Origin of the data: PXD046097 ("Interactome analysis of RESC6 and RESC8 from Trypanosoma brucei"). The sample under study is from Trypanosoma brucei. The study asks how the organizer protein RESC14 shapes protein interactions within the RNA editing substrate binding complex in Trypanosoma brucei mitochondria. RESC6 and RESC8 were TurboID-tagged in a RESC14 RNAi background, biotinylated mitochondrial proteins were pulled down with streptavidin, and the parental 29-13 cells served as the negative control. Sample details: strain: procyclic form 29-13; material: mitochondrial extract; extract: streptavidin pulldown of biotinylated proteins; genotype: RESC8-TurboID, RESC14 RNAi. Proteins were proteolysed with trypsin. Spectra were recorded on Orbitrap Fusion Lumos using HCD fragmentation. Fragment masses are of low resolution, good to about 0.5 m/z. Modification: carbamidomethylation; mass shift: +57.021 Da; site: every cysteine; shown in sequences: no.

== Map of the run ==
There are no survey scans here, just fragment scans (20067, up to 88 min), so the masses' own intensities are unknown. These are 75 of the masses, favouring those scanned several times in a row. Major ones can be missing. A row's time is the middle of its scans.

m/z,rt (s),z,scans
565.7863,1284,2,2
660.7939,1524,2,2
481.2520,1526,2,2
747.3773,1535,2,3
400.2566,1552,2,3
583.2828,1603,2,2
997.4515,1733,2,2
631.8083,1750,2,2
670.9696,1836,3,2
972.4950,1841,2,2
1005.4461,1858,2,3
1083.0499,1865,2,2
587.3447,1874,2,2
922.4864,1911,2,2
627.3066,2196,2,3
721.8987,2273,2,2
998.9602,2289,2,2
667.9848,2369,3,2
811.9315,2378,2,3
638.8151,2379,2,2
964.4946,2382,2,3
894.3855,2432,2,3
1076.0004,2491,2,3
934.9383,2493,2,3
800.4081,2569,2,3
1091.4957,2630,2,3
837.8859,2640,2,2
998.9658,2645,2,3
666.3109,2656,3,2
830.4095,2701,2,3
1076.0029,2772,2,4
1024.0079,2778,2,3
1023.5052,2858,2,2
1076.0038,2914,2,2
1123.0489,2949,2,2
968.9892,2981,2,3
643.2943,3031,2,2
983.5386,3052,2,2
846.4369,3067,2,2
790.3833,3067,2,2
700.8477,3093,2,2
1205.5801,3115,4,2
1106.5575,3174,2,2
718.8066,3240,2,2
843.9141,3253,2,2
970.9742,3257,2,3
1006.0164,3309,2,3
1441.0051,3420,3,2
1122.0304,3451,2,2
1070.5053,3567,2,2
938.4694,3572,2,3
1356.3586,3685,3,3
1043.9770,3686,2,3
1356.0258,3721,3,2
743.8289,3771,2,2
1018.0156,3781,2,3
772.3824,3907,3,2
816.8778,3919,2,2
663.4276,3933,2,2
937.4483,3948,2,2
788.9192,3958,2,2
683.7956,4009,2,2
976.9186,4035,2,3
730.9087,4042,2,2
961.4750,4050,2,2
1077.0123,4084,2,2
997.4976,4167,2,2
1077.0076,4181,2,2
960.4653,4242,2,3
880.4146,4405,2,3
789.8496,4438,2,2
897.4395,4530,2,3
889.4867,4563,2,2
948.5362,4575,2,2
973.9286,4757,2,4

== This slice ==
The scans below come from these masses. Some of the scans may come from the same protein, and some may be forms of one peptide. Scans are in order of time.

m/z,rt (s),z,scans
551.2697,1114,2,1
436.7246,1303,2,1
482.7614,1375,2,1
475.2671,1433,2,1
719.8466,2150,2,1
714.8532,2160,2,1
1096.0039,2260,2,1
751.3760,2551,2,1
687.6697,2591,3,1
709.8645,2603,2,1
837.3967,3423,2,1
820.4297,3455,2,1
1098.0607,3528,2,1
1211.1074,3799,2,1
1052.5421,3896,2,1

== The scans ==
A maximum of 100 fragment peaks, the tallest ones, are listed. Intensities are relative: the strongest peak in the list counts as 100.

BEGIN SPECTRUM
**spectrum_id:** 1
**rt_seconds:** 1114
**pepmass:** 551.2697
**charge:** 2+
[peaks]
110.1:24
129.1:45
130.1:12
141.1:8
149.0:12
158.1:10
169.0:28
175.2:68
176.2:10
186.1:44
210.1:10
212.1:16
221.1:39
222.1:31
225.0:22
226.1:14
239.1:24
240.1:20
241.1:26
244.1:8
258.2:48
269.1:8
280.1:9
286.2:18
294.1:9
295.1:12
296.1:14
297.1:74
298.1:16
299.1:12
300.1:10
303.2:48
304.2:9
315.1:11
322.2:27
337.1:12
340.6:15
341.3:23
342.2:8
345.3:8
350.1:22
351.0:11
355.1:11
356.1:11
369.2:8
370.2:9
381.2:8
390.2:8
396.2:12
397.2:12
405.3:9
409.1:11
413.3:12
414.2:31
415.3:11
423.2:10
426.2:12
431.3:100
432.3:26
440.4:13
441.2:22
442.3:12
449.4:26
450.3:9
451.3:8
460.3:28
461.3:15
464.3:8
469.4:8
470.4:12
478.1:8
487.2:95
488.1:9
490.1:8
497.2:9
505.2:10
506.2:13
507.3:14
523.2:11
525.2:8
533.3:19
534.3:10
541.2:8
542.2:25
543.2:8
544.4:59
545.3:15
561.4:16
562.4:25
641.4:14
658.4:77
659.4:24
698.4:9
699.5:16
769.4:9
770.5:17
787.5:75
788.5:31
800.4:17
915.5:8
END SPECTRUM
Putative IDs:
1) EGQENIQQR [firm]
Interpreted peaks:
* 175.2 = y1
* 303.2 = y2
* 431.3 = y3
* 544.4 = y4
* 658.4 = y5
* 787.5 = y6
* 915.5 = y7
* 487.2 = y8++
* 315.1 = b3
* 158.1 = y1-NH3
* 286.2 = y2-NH3
* 413.3 = y3-H2O
* 414.2 = y3-NH3
* 641.4 = y5-NH3
* 769.4 = y6-H2O
* 169.0 = b2-H2O
* 297.1 = b3-H2O
* 426.2 = b4-H2O
* 542.2 = parent-H2O++
* 415.3 = y3-NH3 M+1
* 432.3 = y3 M+1
* 545.3 = y4 M+1
* 659.4 = y5 M+1
* 788.5 = y6 M+1

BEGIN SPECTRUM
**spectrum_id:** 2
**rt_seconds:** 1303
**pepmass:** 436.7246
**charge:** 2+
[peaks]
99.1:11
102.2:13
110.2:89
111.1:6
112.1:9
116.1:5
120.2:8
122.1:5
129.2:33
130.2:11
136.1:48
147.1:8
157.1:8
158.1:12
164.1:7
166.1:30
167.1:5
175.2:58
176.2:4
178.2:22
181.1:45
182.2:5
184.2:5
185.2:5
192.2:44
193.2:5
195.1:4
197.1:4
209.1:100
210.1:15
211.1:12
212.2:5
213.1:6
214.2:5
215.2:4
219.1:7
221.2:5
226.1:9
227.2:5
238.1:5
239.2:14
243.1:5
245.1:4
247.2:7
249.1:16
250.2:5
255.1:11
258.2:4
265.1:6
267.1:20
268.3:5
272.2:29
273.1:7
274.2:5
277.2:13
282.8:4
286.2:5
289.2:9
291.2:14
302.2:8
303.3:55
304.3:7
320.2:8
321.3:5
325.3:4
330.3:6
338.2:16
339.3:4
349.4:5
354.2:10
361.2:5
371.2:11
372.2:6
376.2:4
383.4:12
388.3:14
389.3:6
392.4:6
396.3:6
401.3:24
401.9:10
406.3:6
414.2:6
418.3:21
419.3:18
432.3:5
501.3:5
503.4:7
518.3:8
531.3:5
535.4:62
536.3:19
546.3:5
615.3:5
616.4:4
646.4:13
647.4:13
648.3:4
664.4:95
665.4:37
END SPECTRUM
Putative IDs:
1) AHEFVNR [firm]
Interpreted peaks:
* 175.2 = y1
* 289.2 = y2
* 388.3 = y3
* 535.4 = y4
* 664.4 = y5
* 401.3 = y6++
* 209.1 = b2
* 338.2 = b3
* 157.1 = y1-H2O
* 272.2 = y2-NH3
* 371.2 = y3-NH3
* 518.3 = y4-NH3
* 646.4 = y5-H2O
* 647.4 = y5-NH3
* 320.2 = b3-H2O
* 181.1 = a2
* 110.2 = imm(H)
* 120.2 = imm(F)
* 536.3 = y4 M+1
* 648.3 = y5-NH3 M+1
* 665.4 = y5 M+1

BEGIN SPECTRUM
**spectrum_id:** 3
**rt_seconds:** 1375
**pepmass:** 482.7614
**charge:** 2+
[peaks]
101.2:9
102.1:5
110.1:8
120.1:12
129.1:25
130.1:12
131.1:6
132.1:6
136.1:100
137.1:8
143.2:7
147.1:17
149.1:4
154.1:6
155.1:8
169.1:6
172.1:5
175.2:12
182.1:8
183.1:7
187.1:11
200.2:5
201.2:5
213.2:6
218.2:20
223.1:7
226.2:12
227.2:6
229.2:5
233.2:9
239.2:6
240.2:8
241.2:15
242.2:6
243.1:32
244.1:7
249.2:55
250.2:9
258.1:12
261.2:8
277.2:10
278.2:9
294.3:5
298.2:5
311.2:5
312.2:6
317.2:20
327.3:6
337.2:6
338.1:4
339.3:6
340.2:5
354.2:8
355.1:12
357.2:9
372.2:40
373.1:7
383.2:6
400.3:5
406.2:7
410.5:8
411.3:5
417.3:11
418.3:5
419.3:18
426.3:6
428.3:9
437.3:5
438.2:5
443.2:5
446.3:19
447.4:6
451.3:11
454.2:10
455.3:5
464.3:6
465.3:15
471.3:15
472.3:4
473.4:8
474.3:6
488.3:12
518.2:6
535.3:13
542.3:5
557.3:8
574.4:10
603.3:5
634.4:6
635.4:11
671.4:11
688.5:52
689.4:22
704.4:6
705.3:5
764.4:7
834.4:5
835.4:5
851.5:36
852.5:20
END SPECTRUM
Putative IDs:
1) IYNQEVAK [firm]
Interpreted peaks:
* 147.1 = y1
* 218.2 = y2
* 317.2 = y3
* 446.3 = y4
* 574.4 = y5
* 688.5 = y6
* 851.5 = y7
* 277.2 = b2
* 129.1 = y1-H2O
* 200.2 = y2-H2O
* 428.3 = y4-H2O
* 557.3 = y5-NH3
* 671.4 = y6-NH3
* 834.4 = y7-NH3
* 249.2 = a2
* 136.1 = imm(Y)
* 447.4 = y4 M+1
* 689.4 = y6 M+1
* 852.5 = y7 M+1

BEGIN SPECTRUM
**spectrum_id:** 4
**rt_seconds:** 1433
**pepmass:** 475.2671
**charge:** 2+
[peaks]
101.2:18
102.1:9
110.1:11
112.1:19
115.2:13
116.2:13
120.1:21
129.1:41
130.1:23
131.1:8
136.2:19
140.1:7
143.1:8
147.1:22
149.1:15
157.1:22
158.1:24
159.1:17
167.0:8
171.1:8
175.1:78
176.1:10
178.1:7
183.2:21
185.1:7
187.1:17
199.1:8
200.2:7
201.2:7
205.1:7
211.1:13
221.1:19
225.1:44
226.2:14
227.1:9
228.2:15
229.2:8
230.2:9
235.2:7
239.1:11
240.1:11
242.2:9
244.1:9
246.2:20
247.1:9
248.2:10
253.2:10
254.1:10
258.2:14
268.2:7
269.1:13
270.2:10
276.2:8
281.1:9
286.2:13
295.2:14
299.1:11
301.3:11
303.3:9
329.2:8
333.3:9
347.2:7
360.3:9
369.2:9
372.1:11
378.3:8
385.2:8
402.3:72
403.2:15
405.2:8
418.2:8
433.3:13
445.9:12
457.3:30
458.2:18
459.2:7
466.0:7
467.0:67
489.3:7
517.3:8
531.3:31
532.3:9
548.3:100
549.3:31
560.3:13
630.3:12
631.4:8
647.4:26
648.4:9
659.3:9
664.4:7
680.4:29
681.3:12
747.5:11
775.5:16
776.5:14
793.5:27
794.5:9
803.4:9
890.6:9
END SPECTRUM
Putative IDs:
1) RIYDVQR [firm]
Interpreted peaks:
* 175.1 = y1
* 303.3 = y2
* 402.3 = y3
* 517.3 = y4
* 680.4 = y5
* 793.5 = y6
* 270.2 = b2
* 433.3 = b3
* 548.3 = b4
* 647.4 = b5
* 775.5 = b6
* 286.2 = y2-NH3
* 385.2 = y3-NH3
* 253.2 = b2-NH3
* 531.3 = b4-NH3
* 630.3 = b5-NH3
* 129.1 = a1
* 242.2 = a2
* 405.2 = a3
* 136.2 = imm(Y)
* 403.2 = y3 M+1
* 532.3 = b4-NH3 M+1
* 549.3 = b4 M+1
* 648.4 = b5 M+1
* 681.3 = y5 M+1
* 794.5 = y6 M+1

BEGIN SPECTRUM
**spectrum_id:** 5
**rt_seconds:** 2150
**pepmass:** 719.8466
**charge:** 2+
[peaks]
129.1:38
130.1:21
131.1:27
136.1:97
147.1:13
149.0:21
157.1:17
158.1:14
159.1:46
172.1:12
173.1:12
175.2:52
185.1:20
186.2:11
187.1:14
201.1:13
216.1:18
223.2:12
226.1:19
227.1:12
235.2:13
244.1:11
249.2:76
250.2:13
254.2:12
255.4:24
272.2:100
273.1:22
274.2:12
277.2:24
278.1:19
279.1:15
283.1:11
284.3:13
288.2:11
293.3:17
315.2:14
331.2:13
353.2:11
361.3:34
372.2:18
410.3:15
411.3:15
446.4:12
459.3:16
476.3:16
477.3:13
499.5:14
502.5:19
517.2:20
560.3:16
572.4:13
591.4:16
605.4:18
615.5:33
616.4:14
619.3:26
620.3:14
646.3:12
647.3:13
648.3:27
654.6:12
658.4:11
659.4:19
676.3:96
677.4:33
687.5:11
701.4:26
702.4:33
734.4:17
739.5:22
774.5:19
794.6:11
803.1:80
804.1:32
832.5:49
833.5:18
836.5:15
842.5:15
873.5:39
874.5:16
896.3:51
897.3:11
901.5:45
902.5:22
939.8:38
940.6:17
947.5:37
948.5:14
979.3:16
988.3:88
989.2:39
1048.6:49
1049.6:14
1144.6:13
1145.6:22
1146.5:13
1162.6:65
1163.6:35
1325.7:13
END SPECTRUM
Putative IDs:
1) LYNTDLNEDSVR [firm]
Interpreted peaks:
* 175.2 = y1
* 361.3 = y3
* 476.3 = y4
* 605.4 = y5
* 832.5 = y7
* 947.5 = y8
* 1048.6 = y9
* 1162.6 = y10
* 1325.7 = y11
* 277.2 = b2
* 459.3 = y4-NH3
* 701.4 = y6-H2O
* 1145.6 = y10-NH3
* 249.2 = a2
* 702.4 = y6-NH3 or b6-H2O
* 136.1 = imm(Y)
* 833.5 = y7 M+1
* 948.5 = y8 M+1
* 1049.6 = y9 M+1
* 1146.5 = y10-NH3 M+1
* 1163.6 = y10 M+1

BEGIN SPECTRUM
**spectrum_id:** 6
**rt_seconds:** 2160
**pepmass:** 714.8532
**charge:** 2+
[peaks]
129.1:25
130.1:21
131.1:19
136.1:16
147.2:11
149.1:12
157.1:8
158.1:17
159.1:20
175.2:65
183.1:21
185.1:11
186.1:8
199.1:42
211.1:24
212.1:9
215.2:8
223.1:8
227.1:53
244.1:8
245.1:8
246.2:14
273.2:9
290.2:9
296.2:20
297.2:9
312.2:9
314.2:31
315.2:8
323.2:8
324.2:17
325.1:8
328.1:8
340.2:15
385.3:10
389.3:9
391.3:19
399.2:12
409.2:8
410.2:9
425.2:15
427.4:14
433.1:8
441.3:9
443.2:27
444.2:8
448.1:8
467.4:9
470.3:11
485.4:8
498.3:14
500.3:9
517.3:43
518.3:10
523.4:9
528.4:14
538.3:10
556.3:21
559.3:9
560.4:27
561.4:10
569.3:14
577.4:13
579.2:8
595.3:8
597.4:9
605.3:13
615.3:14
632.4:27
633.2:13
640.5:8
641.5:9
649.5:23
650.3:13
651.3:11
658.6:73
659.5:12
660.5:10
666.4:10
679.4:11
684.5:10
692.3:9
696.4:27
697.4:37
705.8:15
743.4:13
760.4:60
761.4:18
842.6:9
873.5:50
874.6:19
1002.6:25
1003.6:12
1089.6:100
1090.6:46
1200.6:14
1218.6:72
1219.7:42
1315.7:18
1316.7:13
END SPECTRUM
Putative IDs:
1) LPESEIQDQVDR [firm]
Interpreted peaks:
* 175.2 = y1
* 290.2 = y2
* 389.3 = y3
* 517.3 = y4
* 632.4 = y5
* 760.4 = y6
* 873.5 = y7
* 1002.6 = y8
* 1089.6 = y9
* 1218.6 = y10
* 1315.7 = y11
* 658.6 = y11++
* 211.1 = b2
* 340.2 = b3
* 427.4 = b4
* 556.3 = b5
* 273.2 = y2-NH3
* 500.3 = y4-NH3
* 615.3 = y5-NH3
* 743.4 = y6-NH3
* 1200.6 = y10-H2O
* 409.2 = b4-H2O
* 538.3 = b5-H2O
* 183.1 = a2
* 312.2 = a3
* 399.2 = a4
* 528.4 = a5
* 518.3 = y4 M+1
* 633.2 = y5 M+1
* 761.4 = y6 M+1
* 874.6 = y7 M+1
* 1003.6 = y8 M+1
* 1090.6 = y9 M+1
* 1219.7 = y10 M+1
* 1316.7 = y11 M+1

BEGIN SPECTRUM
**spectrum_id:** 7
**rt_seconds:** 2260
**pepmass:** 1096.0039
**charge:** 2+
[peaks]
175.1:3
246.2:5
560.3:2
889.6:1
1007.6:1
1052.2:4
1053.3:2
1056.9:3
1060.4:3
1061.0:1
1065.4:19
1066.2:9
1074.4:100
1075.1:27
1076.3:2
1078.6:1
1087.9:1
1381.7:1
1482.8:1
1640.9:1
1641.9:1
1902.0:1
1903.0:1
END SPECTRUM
Putative IDs: no peptide assigned

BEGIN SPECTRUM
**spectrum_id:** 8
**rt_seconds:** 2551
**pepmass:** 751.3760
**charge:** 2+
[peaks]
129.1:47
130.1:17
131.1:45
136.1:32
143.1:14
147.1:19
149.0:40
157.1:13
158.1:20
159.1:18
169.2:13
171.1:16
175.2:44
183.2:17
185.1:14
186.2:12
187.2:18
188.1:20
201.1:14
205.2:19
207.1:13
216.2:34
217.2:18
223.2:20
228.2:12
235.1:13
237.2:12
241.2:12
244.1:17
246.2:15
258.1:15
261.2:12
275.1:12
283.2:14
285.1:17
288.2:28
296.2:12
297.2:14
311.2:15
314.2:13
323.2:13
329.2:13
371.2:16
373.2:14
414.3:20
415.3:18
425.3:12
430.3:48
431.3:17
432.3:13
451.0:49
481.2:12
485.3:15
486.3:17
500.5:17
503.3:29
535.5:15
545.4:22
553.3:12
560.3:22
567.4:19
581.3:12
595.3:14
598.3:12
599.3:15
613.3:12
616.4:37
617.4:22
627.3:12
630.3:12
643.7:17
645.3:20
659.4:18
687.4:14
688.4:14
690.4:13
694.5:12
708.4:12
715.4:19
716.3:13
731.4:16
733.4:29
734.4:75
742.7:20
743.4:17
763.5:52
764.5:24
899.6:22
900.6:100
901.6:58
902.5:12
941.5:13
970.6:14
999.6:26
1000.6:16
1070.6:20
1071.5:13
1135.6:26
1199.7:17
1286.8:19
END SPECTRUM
Putative IDs:
1) NTSEAVHFADAALR [firm]
Interpreted peaks:
* 175.2 = y1
* 288.2 = y2
* 430.3 = y4
* 545.4 = y5
* 616.4 = y6
* 763.5 = y7
* 900.6 = y8
* 451.0 = y8++
* 999.6 = y9
* 500.5 = y9++
* 1070.6 = y10
* 1199.7 = y11
* 1286.8 = y12
* 694.5 = y13++
* 216.2 = b2
* 432.3 = b4
* 503.3 = b5
* 285.1 = b3-H2O
* 414.3 = b4-H2O
* 485.3 = b5-H2O
* 486.3 = b5-NH3
* 188.1 = a2
* 275.1 = a3
* 742.7 = parent-H2O++
* 431.3 = y4 M+1
* 764.5 = y7 M+1
* 901.6 = y8 M+1
* 1000.6 = y9 M+1
* 1071.5 = y10 M+1

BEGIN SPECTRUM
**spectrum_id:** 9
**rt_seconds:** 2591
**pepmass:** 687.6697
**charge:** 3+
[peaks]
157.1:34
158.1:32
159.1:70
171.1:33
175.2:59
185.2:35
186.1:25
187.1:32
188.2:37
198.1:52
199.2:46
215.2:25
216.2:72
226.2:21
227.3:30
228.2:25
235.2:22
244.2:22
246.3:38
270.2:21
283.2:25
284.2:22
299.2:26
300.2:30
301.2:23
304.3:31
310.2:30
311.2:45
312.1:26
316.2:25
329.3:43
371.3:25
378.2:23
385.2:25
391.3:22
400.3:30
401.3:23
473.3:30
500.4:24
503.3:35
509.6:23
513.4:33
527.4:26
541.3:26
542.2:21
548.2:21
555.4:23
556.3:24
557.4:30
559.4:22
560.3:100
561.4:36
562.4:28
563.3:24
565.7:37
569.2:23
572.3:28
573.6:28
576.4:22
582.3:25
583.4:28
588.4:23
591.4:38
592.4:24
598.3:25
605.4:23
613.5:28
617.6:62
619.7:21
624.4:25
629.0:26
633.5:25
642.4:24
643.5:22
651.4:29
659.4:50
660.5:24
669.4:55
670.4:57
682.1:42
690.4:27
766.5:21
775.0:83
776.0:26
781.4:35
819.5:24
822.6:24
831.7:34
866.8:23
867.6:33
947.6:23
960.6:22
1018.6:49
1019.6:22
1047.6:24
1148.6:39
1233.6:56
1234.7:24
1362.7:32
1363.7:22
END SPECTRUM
Putative IDs:
1) NTIAIWESQAQEKEEER [firm]
Interpreted peaks:
* 175.2 = y1
* 304.3 = y2
* 690.4 = y5
* 819.5 = y6
* 947.6 = y7
* 1018.6 = y8
* 1233.6 = y10
* 617.6 = y10++
* 1362.7 = y11
* 775.0 = y12++
* 831.7 = y13++
* 216.2 = b2
* 329.3 = b3
* 400.3 = b4
* 513.4 = b5
* 157.1 = y1-H2O
* 198.1 = b2-H2O
* 311.2 = b3-H2O
* 188.2 = a2
* 159.1 = imm(W)
* 1019.6 = y8 M+1
* 1234.7 = y10 M+1
* 1363.7 = y11 M+1

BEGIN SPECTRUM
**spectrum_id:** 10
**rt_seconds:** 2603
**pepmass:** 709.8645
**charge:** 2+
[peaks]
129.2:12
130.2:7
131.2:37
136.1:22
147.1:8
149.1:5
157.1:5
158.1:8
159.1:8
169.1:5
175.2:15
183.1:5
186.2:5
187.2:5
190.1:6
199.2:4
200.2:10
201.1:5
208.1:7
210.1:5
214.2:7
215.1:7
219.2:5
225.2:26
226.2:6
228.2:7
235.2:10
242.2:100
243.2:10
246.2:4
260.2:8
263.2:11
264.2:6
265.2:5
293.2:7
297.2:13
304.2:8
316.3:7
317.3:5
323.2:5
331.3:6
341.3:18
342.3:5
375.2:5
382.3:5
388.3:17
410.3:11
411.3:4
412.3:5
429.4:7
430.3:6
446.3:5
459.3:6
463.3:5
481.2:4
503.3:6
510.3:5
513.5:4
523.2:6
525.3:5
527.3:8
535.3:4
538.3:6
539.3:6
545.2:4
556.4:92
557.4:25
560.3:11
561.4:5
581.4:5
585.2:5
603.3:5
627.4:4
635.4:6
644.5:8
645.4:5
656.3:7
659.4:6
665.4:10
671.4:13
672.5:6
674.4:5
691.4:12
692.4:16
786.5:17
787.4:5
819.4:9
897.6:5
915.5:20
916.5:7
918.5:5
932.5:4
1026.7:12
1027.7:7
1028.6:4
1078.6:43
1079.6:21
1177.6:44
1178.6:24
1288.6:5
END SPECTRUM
Putative IDs:
1) IQVYEDDPAGALK [firm]
Interpreted peaks:
* 147.1 = y1
* 260.2 = y2
* 331.3 = y3
* 388.3 = y4
* 459.3 = y5
* 556.4 = y6
* 671.4 = y7
* 786.5 = y8
* 915.5 = y9
* 1078.6 = y10
* 1177.6 = y11
* 242.2 = b2
* 341.3 = b3
* 129.2 = y1-H2O
* 897.6 = y9-H2O
* 1288.6 = y12-NH3
* 644.5 = y12-H2O++
* 225.2 = b2-NH3
* 323.2 = b3-H2O
* 214.2 = a2
* 932.5 = a8
* 136.1 = imm(Y)
* 557.4 = y6 M+1
* 672.5 = y7 M+1
* 787.4 = y8 M+1
* 916.5 = y9 M+1
* 1079.6 = y10 M+1
* 1178.6 = y11 M+1

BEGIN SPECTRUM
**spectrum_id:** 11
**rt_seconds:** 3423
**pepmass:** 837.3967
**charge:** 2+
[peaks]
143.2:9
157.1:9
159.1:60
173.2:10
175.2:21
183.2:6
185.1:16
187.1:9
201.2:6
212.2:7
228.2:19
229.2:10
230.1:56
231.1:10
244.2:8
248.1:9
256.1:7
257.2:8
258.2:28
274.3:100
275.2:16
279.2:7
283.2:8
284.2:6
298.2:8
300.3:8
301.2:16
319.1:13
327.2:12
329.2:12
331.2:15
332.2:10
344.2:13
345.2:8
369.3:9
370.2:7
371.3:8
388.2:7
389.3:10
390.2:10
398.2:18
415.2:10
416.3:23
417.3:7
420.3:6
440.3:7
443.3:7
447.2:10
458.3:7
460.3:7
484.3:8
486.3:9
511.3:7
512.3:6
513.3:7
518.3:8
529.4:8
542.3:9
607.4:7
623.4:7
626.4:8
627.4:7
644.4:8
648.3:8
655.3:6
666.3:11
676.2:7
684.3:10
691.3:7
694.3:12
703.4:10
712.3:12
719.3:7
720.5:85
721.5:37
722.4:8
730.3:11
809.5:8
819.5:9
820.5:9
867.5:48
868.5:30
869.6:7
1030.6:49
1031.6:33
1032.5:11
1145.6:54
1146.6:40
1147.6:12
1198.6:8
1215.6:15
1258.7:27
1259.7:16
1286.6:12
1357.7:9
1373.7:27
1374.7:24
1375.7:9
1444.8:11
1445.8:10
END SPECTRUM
Putative IDs:
1) SAAADLDYFPYADVR [firm]
Interpreted peaks:
* 175.2 = y1
* 274.3 = y2
* 389.3 = y3
* 460.3 = y4
* 623.4 = y5
* 720.5 = y6
* 867.5 = y7
* 1030.6 = y8
* 1145.6 = y9
* 1258.7 = y10
* 1373.7 = y11
* 1444.8 = y12
* 159.1 = b2
* 230.1 = b3
* 301.2 = b4
* 416.3 = b5
* 529.4 = b6
* 644.4 = b7
* 157.1 = y1-H2O
* 371.3 = y3-H2O
* 443.3 = y4-NH3
* 703.4 = y6-NH3
* 212.2 = b3-H2O
* 283.2 = b4-H2O
* 398.2 = b5-H2O
* 511.3 = b6-H2O
* 626.4 = b7-H2O
* 388.2 = a5
* 417.3 = b5 M+1
* 721.5 = y6 M+1
* 868.5 = y7 M+1
* 1031.6 = y8 M+1
* 1146.6 = y9 M+1
* 1259.7 = y10 M+1
* 1374.7 = y11 M+1
* 1445.8 = y12 M+1

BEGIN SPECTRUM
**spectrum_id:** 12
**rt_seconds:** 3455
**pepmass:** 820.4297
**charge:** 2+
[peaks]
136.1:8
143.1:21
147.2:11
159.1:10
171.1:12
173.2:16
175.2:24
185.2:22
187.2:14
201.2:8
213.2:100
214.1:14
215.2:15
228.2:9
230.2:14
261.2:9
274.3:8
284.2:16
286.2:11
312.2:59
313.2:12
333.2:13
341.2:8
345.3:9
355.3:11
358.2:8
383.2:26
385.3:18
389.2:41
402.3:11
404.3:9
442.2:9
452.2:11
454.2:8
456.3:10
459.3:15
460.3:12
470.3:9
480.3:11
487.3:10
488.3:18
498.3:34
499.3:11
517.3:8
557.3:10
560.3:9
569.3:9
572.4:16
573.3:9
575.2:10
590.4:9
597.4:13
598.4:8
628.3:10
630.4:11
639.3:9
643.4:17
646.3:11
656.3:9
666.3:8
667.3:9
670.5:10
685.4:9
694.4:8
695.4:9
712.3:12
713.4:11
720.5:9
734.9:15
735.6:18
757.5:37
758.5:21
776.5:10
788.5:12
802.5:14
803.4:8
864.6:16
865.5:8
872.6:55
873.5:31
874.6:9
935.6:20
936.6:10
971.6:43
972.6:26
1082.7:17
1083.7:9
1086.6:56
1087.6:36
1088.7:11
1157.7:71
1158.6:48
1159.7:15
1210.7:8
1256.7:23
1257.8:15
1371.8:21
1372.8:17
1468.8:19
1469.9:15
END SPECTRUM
Putative IDs:
1) AVPDVADVDNALNAVR via the M+1 peak [firm]
Interpreted peaks:
* 175.2 = y1
* 274.3 = y2
* 345.3 = y3
* 459.3 = y4
* 572.4 = y5
* 643.4 = y6
* 757.5 = y7
* 872.6 = y8
* 971.6 = y9
* 1086.6 = y10
* 1157.7 = y11
* 1256.7 = y12
* 1371.8 = y13
* 1468.8 = y14
* 734.9 = y14++
* 171.1 = b2
* 383.2 = b4
* 864.6 = b9-H2O
* 143.1 = a2
* 355.3 = a4
* 758.5 = y7 M+1
* 873.5 = y8 M+1
* 972.6 = y9 M+1
* 1087.6 = y10 M+1
* 1158.6 = y11 M+1
* 1257.8 = y12 M+1
* 1372.8 = y13 M+1
* 1469.9 = y14 M+1

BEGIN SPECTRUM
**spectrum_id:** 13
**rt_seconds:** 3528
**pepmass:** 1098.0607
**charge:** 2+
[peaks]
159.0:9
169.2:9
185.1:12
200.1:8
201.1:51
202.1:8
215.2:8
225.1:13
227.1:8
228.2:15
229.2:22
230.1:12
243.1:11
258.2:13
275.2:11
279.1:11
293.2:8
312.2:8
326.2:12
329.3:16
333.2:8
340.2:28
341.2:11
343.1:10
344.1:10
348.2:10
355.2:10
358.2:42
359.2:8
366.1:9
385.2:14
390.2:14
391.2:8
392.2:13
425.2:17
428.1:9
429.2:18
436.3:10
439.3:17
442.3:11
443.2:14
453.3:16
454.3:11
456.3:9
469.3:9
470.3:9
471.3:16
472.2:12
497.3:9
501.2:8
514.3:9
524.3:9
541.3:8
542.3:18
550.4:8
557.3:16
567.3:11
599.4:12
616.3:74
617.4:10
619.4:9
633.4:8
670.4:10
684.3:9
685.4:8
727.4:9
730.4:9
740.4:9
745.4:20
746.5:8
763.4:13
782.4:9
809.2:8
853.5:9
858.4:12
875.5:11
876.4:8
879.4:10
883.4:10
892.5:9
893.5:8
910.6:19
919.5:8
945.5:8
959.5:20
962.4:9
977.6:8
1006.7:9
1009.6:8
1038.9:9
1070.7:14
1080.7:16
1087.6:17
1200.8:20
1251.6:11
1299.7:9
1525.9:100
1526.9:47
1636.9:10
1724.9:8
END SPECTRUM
Putative IDs:
1) ELDIAQPEVIQTLEPEDQK [firm]
Interpreted peaks:
* 275.2 = y2
* 390.2 = y3
* 616.3 = y5
* 745.4 = y6
* 858.4 = y7
* 959.5 = y8
* 1087.6 = y9
* 1200.8 = y10
* 1299.7 = y11
* 1525.9 = y13
* 763.4 = y13++
* 1724.9 = y15
* 243.1 = b2
* 358.2 = b3
* 471.3 = b4
* 542.3 = b5
* 670.4 = b6
* 258.2 = y2-NH3
* 599.4 = y5-NH3
* 727.4 = y6-H2O
* 225.1 = b2-H2O
* 340.2 = b3-H2O
* 453.3 = b4-H2O
* 524.3 = b5-H2O
* 879.4 = b8-NH3
* 977.6 = b9-H2O
* 215.2 = a2
* 443.2 = a4
* 514.3 = a5
* 1080.7 = a10
* 359.2 = b3 M+1
* 617.4 = y5 M+1
* 746.5 = y6 M+1
* 1526.9 = y13 M+1

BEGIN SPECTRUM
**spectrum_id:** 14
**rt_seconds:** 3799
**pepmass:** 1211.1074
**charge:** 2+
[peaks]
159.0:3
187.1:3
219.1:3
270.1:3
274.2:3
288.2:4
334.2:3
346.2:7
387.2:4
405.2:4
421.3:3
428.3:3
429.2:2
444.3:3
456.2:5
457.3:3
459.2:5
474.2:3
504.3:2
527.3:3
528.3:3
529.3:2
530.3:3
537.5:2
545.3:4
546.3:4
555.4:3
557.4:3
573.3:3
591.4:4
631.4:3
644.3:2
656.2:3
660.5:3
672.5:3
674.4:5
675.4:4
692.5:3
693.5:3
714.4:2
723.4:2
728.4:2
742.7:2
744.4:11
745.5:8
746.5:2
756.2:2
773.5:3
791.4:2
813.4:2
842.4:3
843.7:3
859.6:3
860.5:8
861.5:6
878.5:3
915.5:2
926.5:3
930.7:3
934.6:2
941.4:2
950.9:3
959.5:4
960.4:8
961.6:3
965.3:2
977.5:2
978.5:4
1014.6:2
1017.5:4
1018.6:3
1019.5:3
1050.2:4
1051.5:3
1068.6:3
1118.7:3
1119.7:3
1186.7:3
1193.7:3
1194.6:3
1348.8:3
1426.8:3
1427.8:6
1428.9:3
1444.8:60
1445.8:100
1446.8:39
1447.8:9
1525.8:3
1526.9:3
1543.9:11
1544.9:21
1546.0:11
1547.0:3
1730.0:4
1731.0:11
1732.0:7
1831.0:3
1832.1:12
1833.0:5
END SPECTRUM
Putative IDs:
1) AFGESVTWVPTQTSADLTAIGGGR [firm]
Interpreted peaks:
* 346.2 = y4
* 459.2 = y5
* 530.3 = y6
* 631.4 = y7
* 744.4 = y8
* 859.6 = y9
* 930.7 = y10
* 1017.5 = y11
* 1118.7 = y12
* 1444.8 = y15
* 1543.9 = y16
* 1730.0 = y17
* 1831.0 = y18
* 219.1 = b2
* 405.2 = b4
* 591.4 = b6
* 878.5 = b8
* 977.5 = b9
* 1426.8 = y15-H2O
* 1427.8 = y15-NH3
* 1525.8 = y16-H2O
* 1526.9 = y16-NH3
* 387.2 = b4-H2O
* 474.2 = b5-H2O
* 573.3 = b6-H2O
* 860.5 = b8-H2O
* 959.5 = b9-H2O
* 1544.9 = b15-H2O
* 861.5 = b8-H2O M+1
* 1018.6 = y11 M+1
* 1119.7 = y12 M+1
* 1428.9 = y15-NH3 M+1
* 1546.0 = b15-H2O M+1

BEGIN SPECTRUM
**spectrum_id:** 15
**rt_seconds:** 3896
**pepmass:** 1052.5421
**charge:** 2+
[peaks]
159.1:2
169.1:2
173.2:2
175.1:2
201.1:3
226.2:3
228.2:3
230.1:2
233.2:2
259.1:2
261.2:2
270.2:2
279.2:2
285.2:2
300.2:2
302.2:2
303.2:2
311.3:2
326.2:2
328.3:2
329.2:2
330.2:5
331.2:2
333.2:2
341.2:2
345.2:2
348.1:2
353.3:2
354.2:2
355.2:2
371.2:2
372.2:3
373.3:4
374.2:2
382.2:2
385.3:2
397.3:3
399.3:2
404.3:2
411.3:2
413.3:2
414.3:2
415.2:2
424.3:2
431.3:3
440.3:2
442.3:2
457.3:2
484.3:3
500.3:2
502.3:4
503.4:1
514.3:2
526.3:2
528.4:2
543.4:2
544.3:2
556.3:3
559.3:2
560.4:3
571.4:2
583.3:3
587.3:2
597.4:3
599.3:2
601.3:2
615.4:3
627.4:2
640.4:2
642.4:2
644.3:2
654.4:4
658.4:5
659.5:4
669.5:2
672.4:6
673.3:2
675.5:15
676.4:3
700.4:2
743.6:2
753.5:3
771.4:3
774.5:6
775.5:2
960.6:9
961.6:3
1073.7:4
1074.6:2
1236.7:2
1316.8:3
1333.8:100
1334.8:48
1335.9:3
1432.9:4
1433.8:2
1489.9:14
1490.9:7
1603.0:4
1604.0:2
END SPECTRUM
Putative IDs:
1) ATAEELGVPYLGEVPFQQR [firm]
Interpreted peaks:
* 431.3 = y3
* 675.5 = y5
* 774.5 = y6
* 960.6 = y8
* 1073.7 = y9
* 1236.7 = y10
* 1333.8 = y11
* 1432.9 = y12
* 1489.9 = y13
* 1603.0 = y14
* 373.3 = b4
* 502.3 = b5
* 615.4 = b6
* 672.4 = b7
* 771.4 = b8
* 413.3 = y3-H2O
* 560.4 = y4-H2O
* 1316.8 = y11-NH3
* 226.2 = b3-H2O
* 355.2 = b4-H2O
* 484.3 = b5-H2O
* 597.4 = b6-H2O
* 654.4 = b7-H2O
* 753.5 = b8-H2O
* 503.4 = b5 M+1
* 673.3 = b7 M+1
* 676.4 = y5 M+1
* 775.5 = y6 M+1
* 961.6 = y8 M+1
* 1074.6 = y9 M+1
* 1334.8 = y11 M+1
* 1433.8 = y12 M+1
* 1490.9 = y13 M+1
* 1604.0 = y14 M+1

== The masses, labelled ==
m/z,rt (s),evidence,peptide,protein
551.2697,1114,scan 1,EGQENIQQR,Tb08.29H22.400
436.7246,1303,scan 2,AHEFVNR,Tb08.29H22.400
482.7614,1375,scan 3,IYNQEVAK,Tb03.48K5.780
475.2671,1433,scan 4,RIYDVQR,Tb03.48K5.780
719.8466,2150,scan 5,LYNTDLNEDSVR,Protein kinase A regulatory subunit (Q385V6)
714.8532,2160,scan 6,LPESEIQDQVDR,Tb03.48K5.780
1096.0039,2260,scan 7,no label,-
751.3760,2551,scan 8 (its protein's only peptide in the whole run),NTSEAVHFADAALR,Tb06.28P18.330 (rests on one peptide)
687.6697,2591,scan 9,NTIAIWESQAQEKEEER,Protein kinase A regulatory subunit (Q385V6)
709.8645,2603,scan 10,IQVYEDDPAGALK,Tb08.29H22.400
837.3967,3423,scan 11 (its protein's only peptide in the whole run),SAAADLDYFPYADVR,Uncharacterized protein (Q38FW0) (rests on one peptide)
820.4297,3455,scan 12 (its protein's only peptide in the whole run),AVPDVADVDNALNAVR via the M+1 peak,Uncharacterized protein (Q38FW0) (rests on one peptide)
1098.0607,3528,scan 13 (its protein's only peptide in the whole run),ELDIAQPEVIQTLEPEDQK,Uncharacterized protein (Q389N1) (rests on one peptide)
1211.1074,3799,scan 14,AFGESVTWVPTQTSADLTAIGGGR,Protein kinase A regulatory subunit (Q385V6)
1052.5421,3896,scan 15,ATAEELGVPYLGEVPFQQR,"MRP protein, putative (Q383A7)"

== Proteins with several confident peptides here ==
- Scans 1, 2 and 10: 3 peptides of Uncharacterized protein (Tb08.29H22.400, Q57W10). These scans cover residues 197-205, 233-239 and 288-300 of its 410 residues.
- Scans 3, 4 and 6: 3 peptides of Uncharacterized protein (Tb03.48K5.780, Q582N6). These scans cover residues 66-72 and 97-116 of its 193 residues.
- Scans 5, 9 and 14: 3 peptides of Protein kinase A regulatory subunit (Tb11.02.2210, Q385V6). These scans cover residues 78-89 and 160-200 of its 499 residues.
- Scans 11 and 12: 2 peptides of Uncharacterized protein (Tb09.160.0790, Q38FW0). These scans cover residues 351-365 and 433-448 of its 692 residues.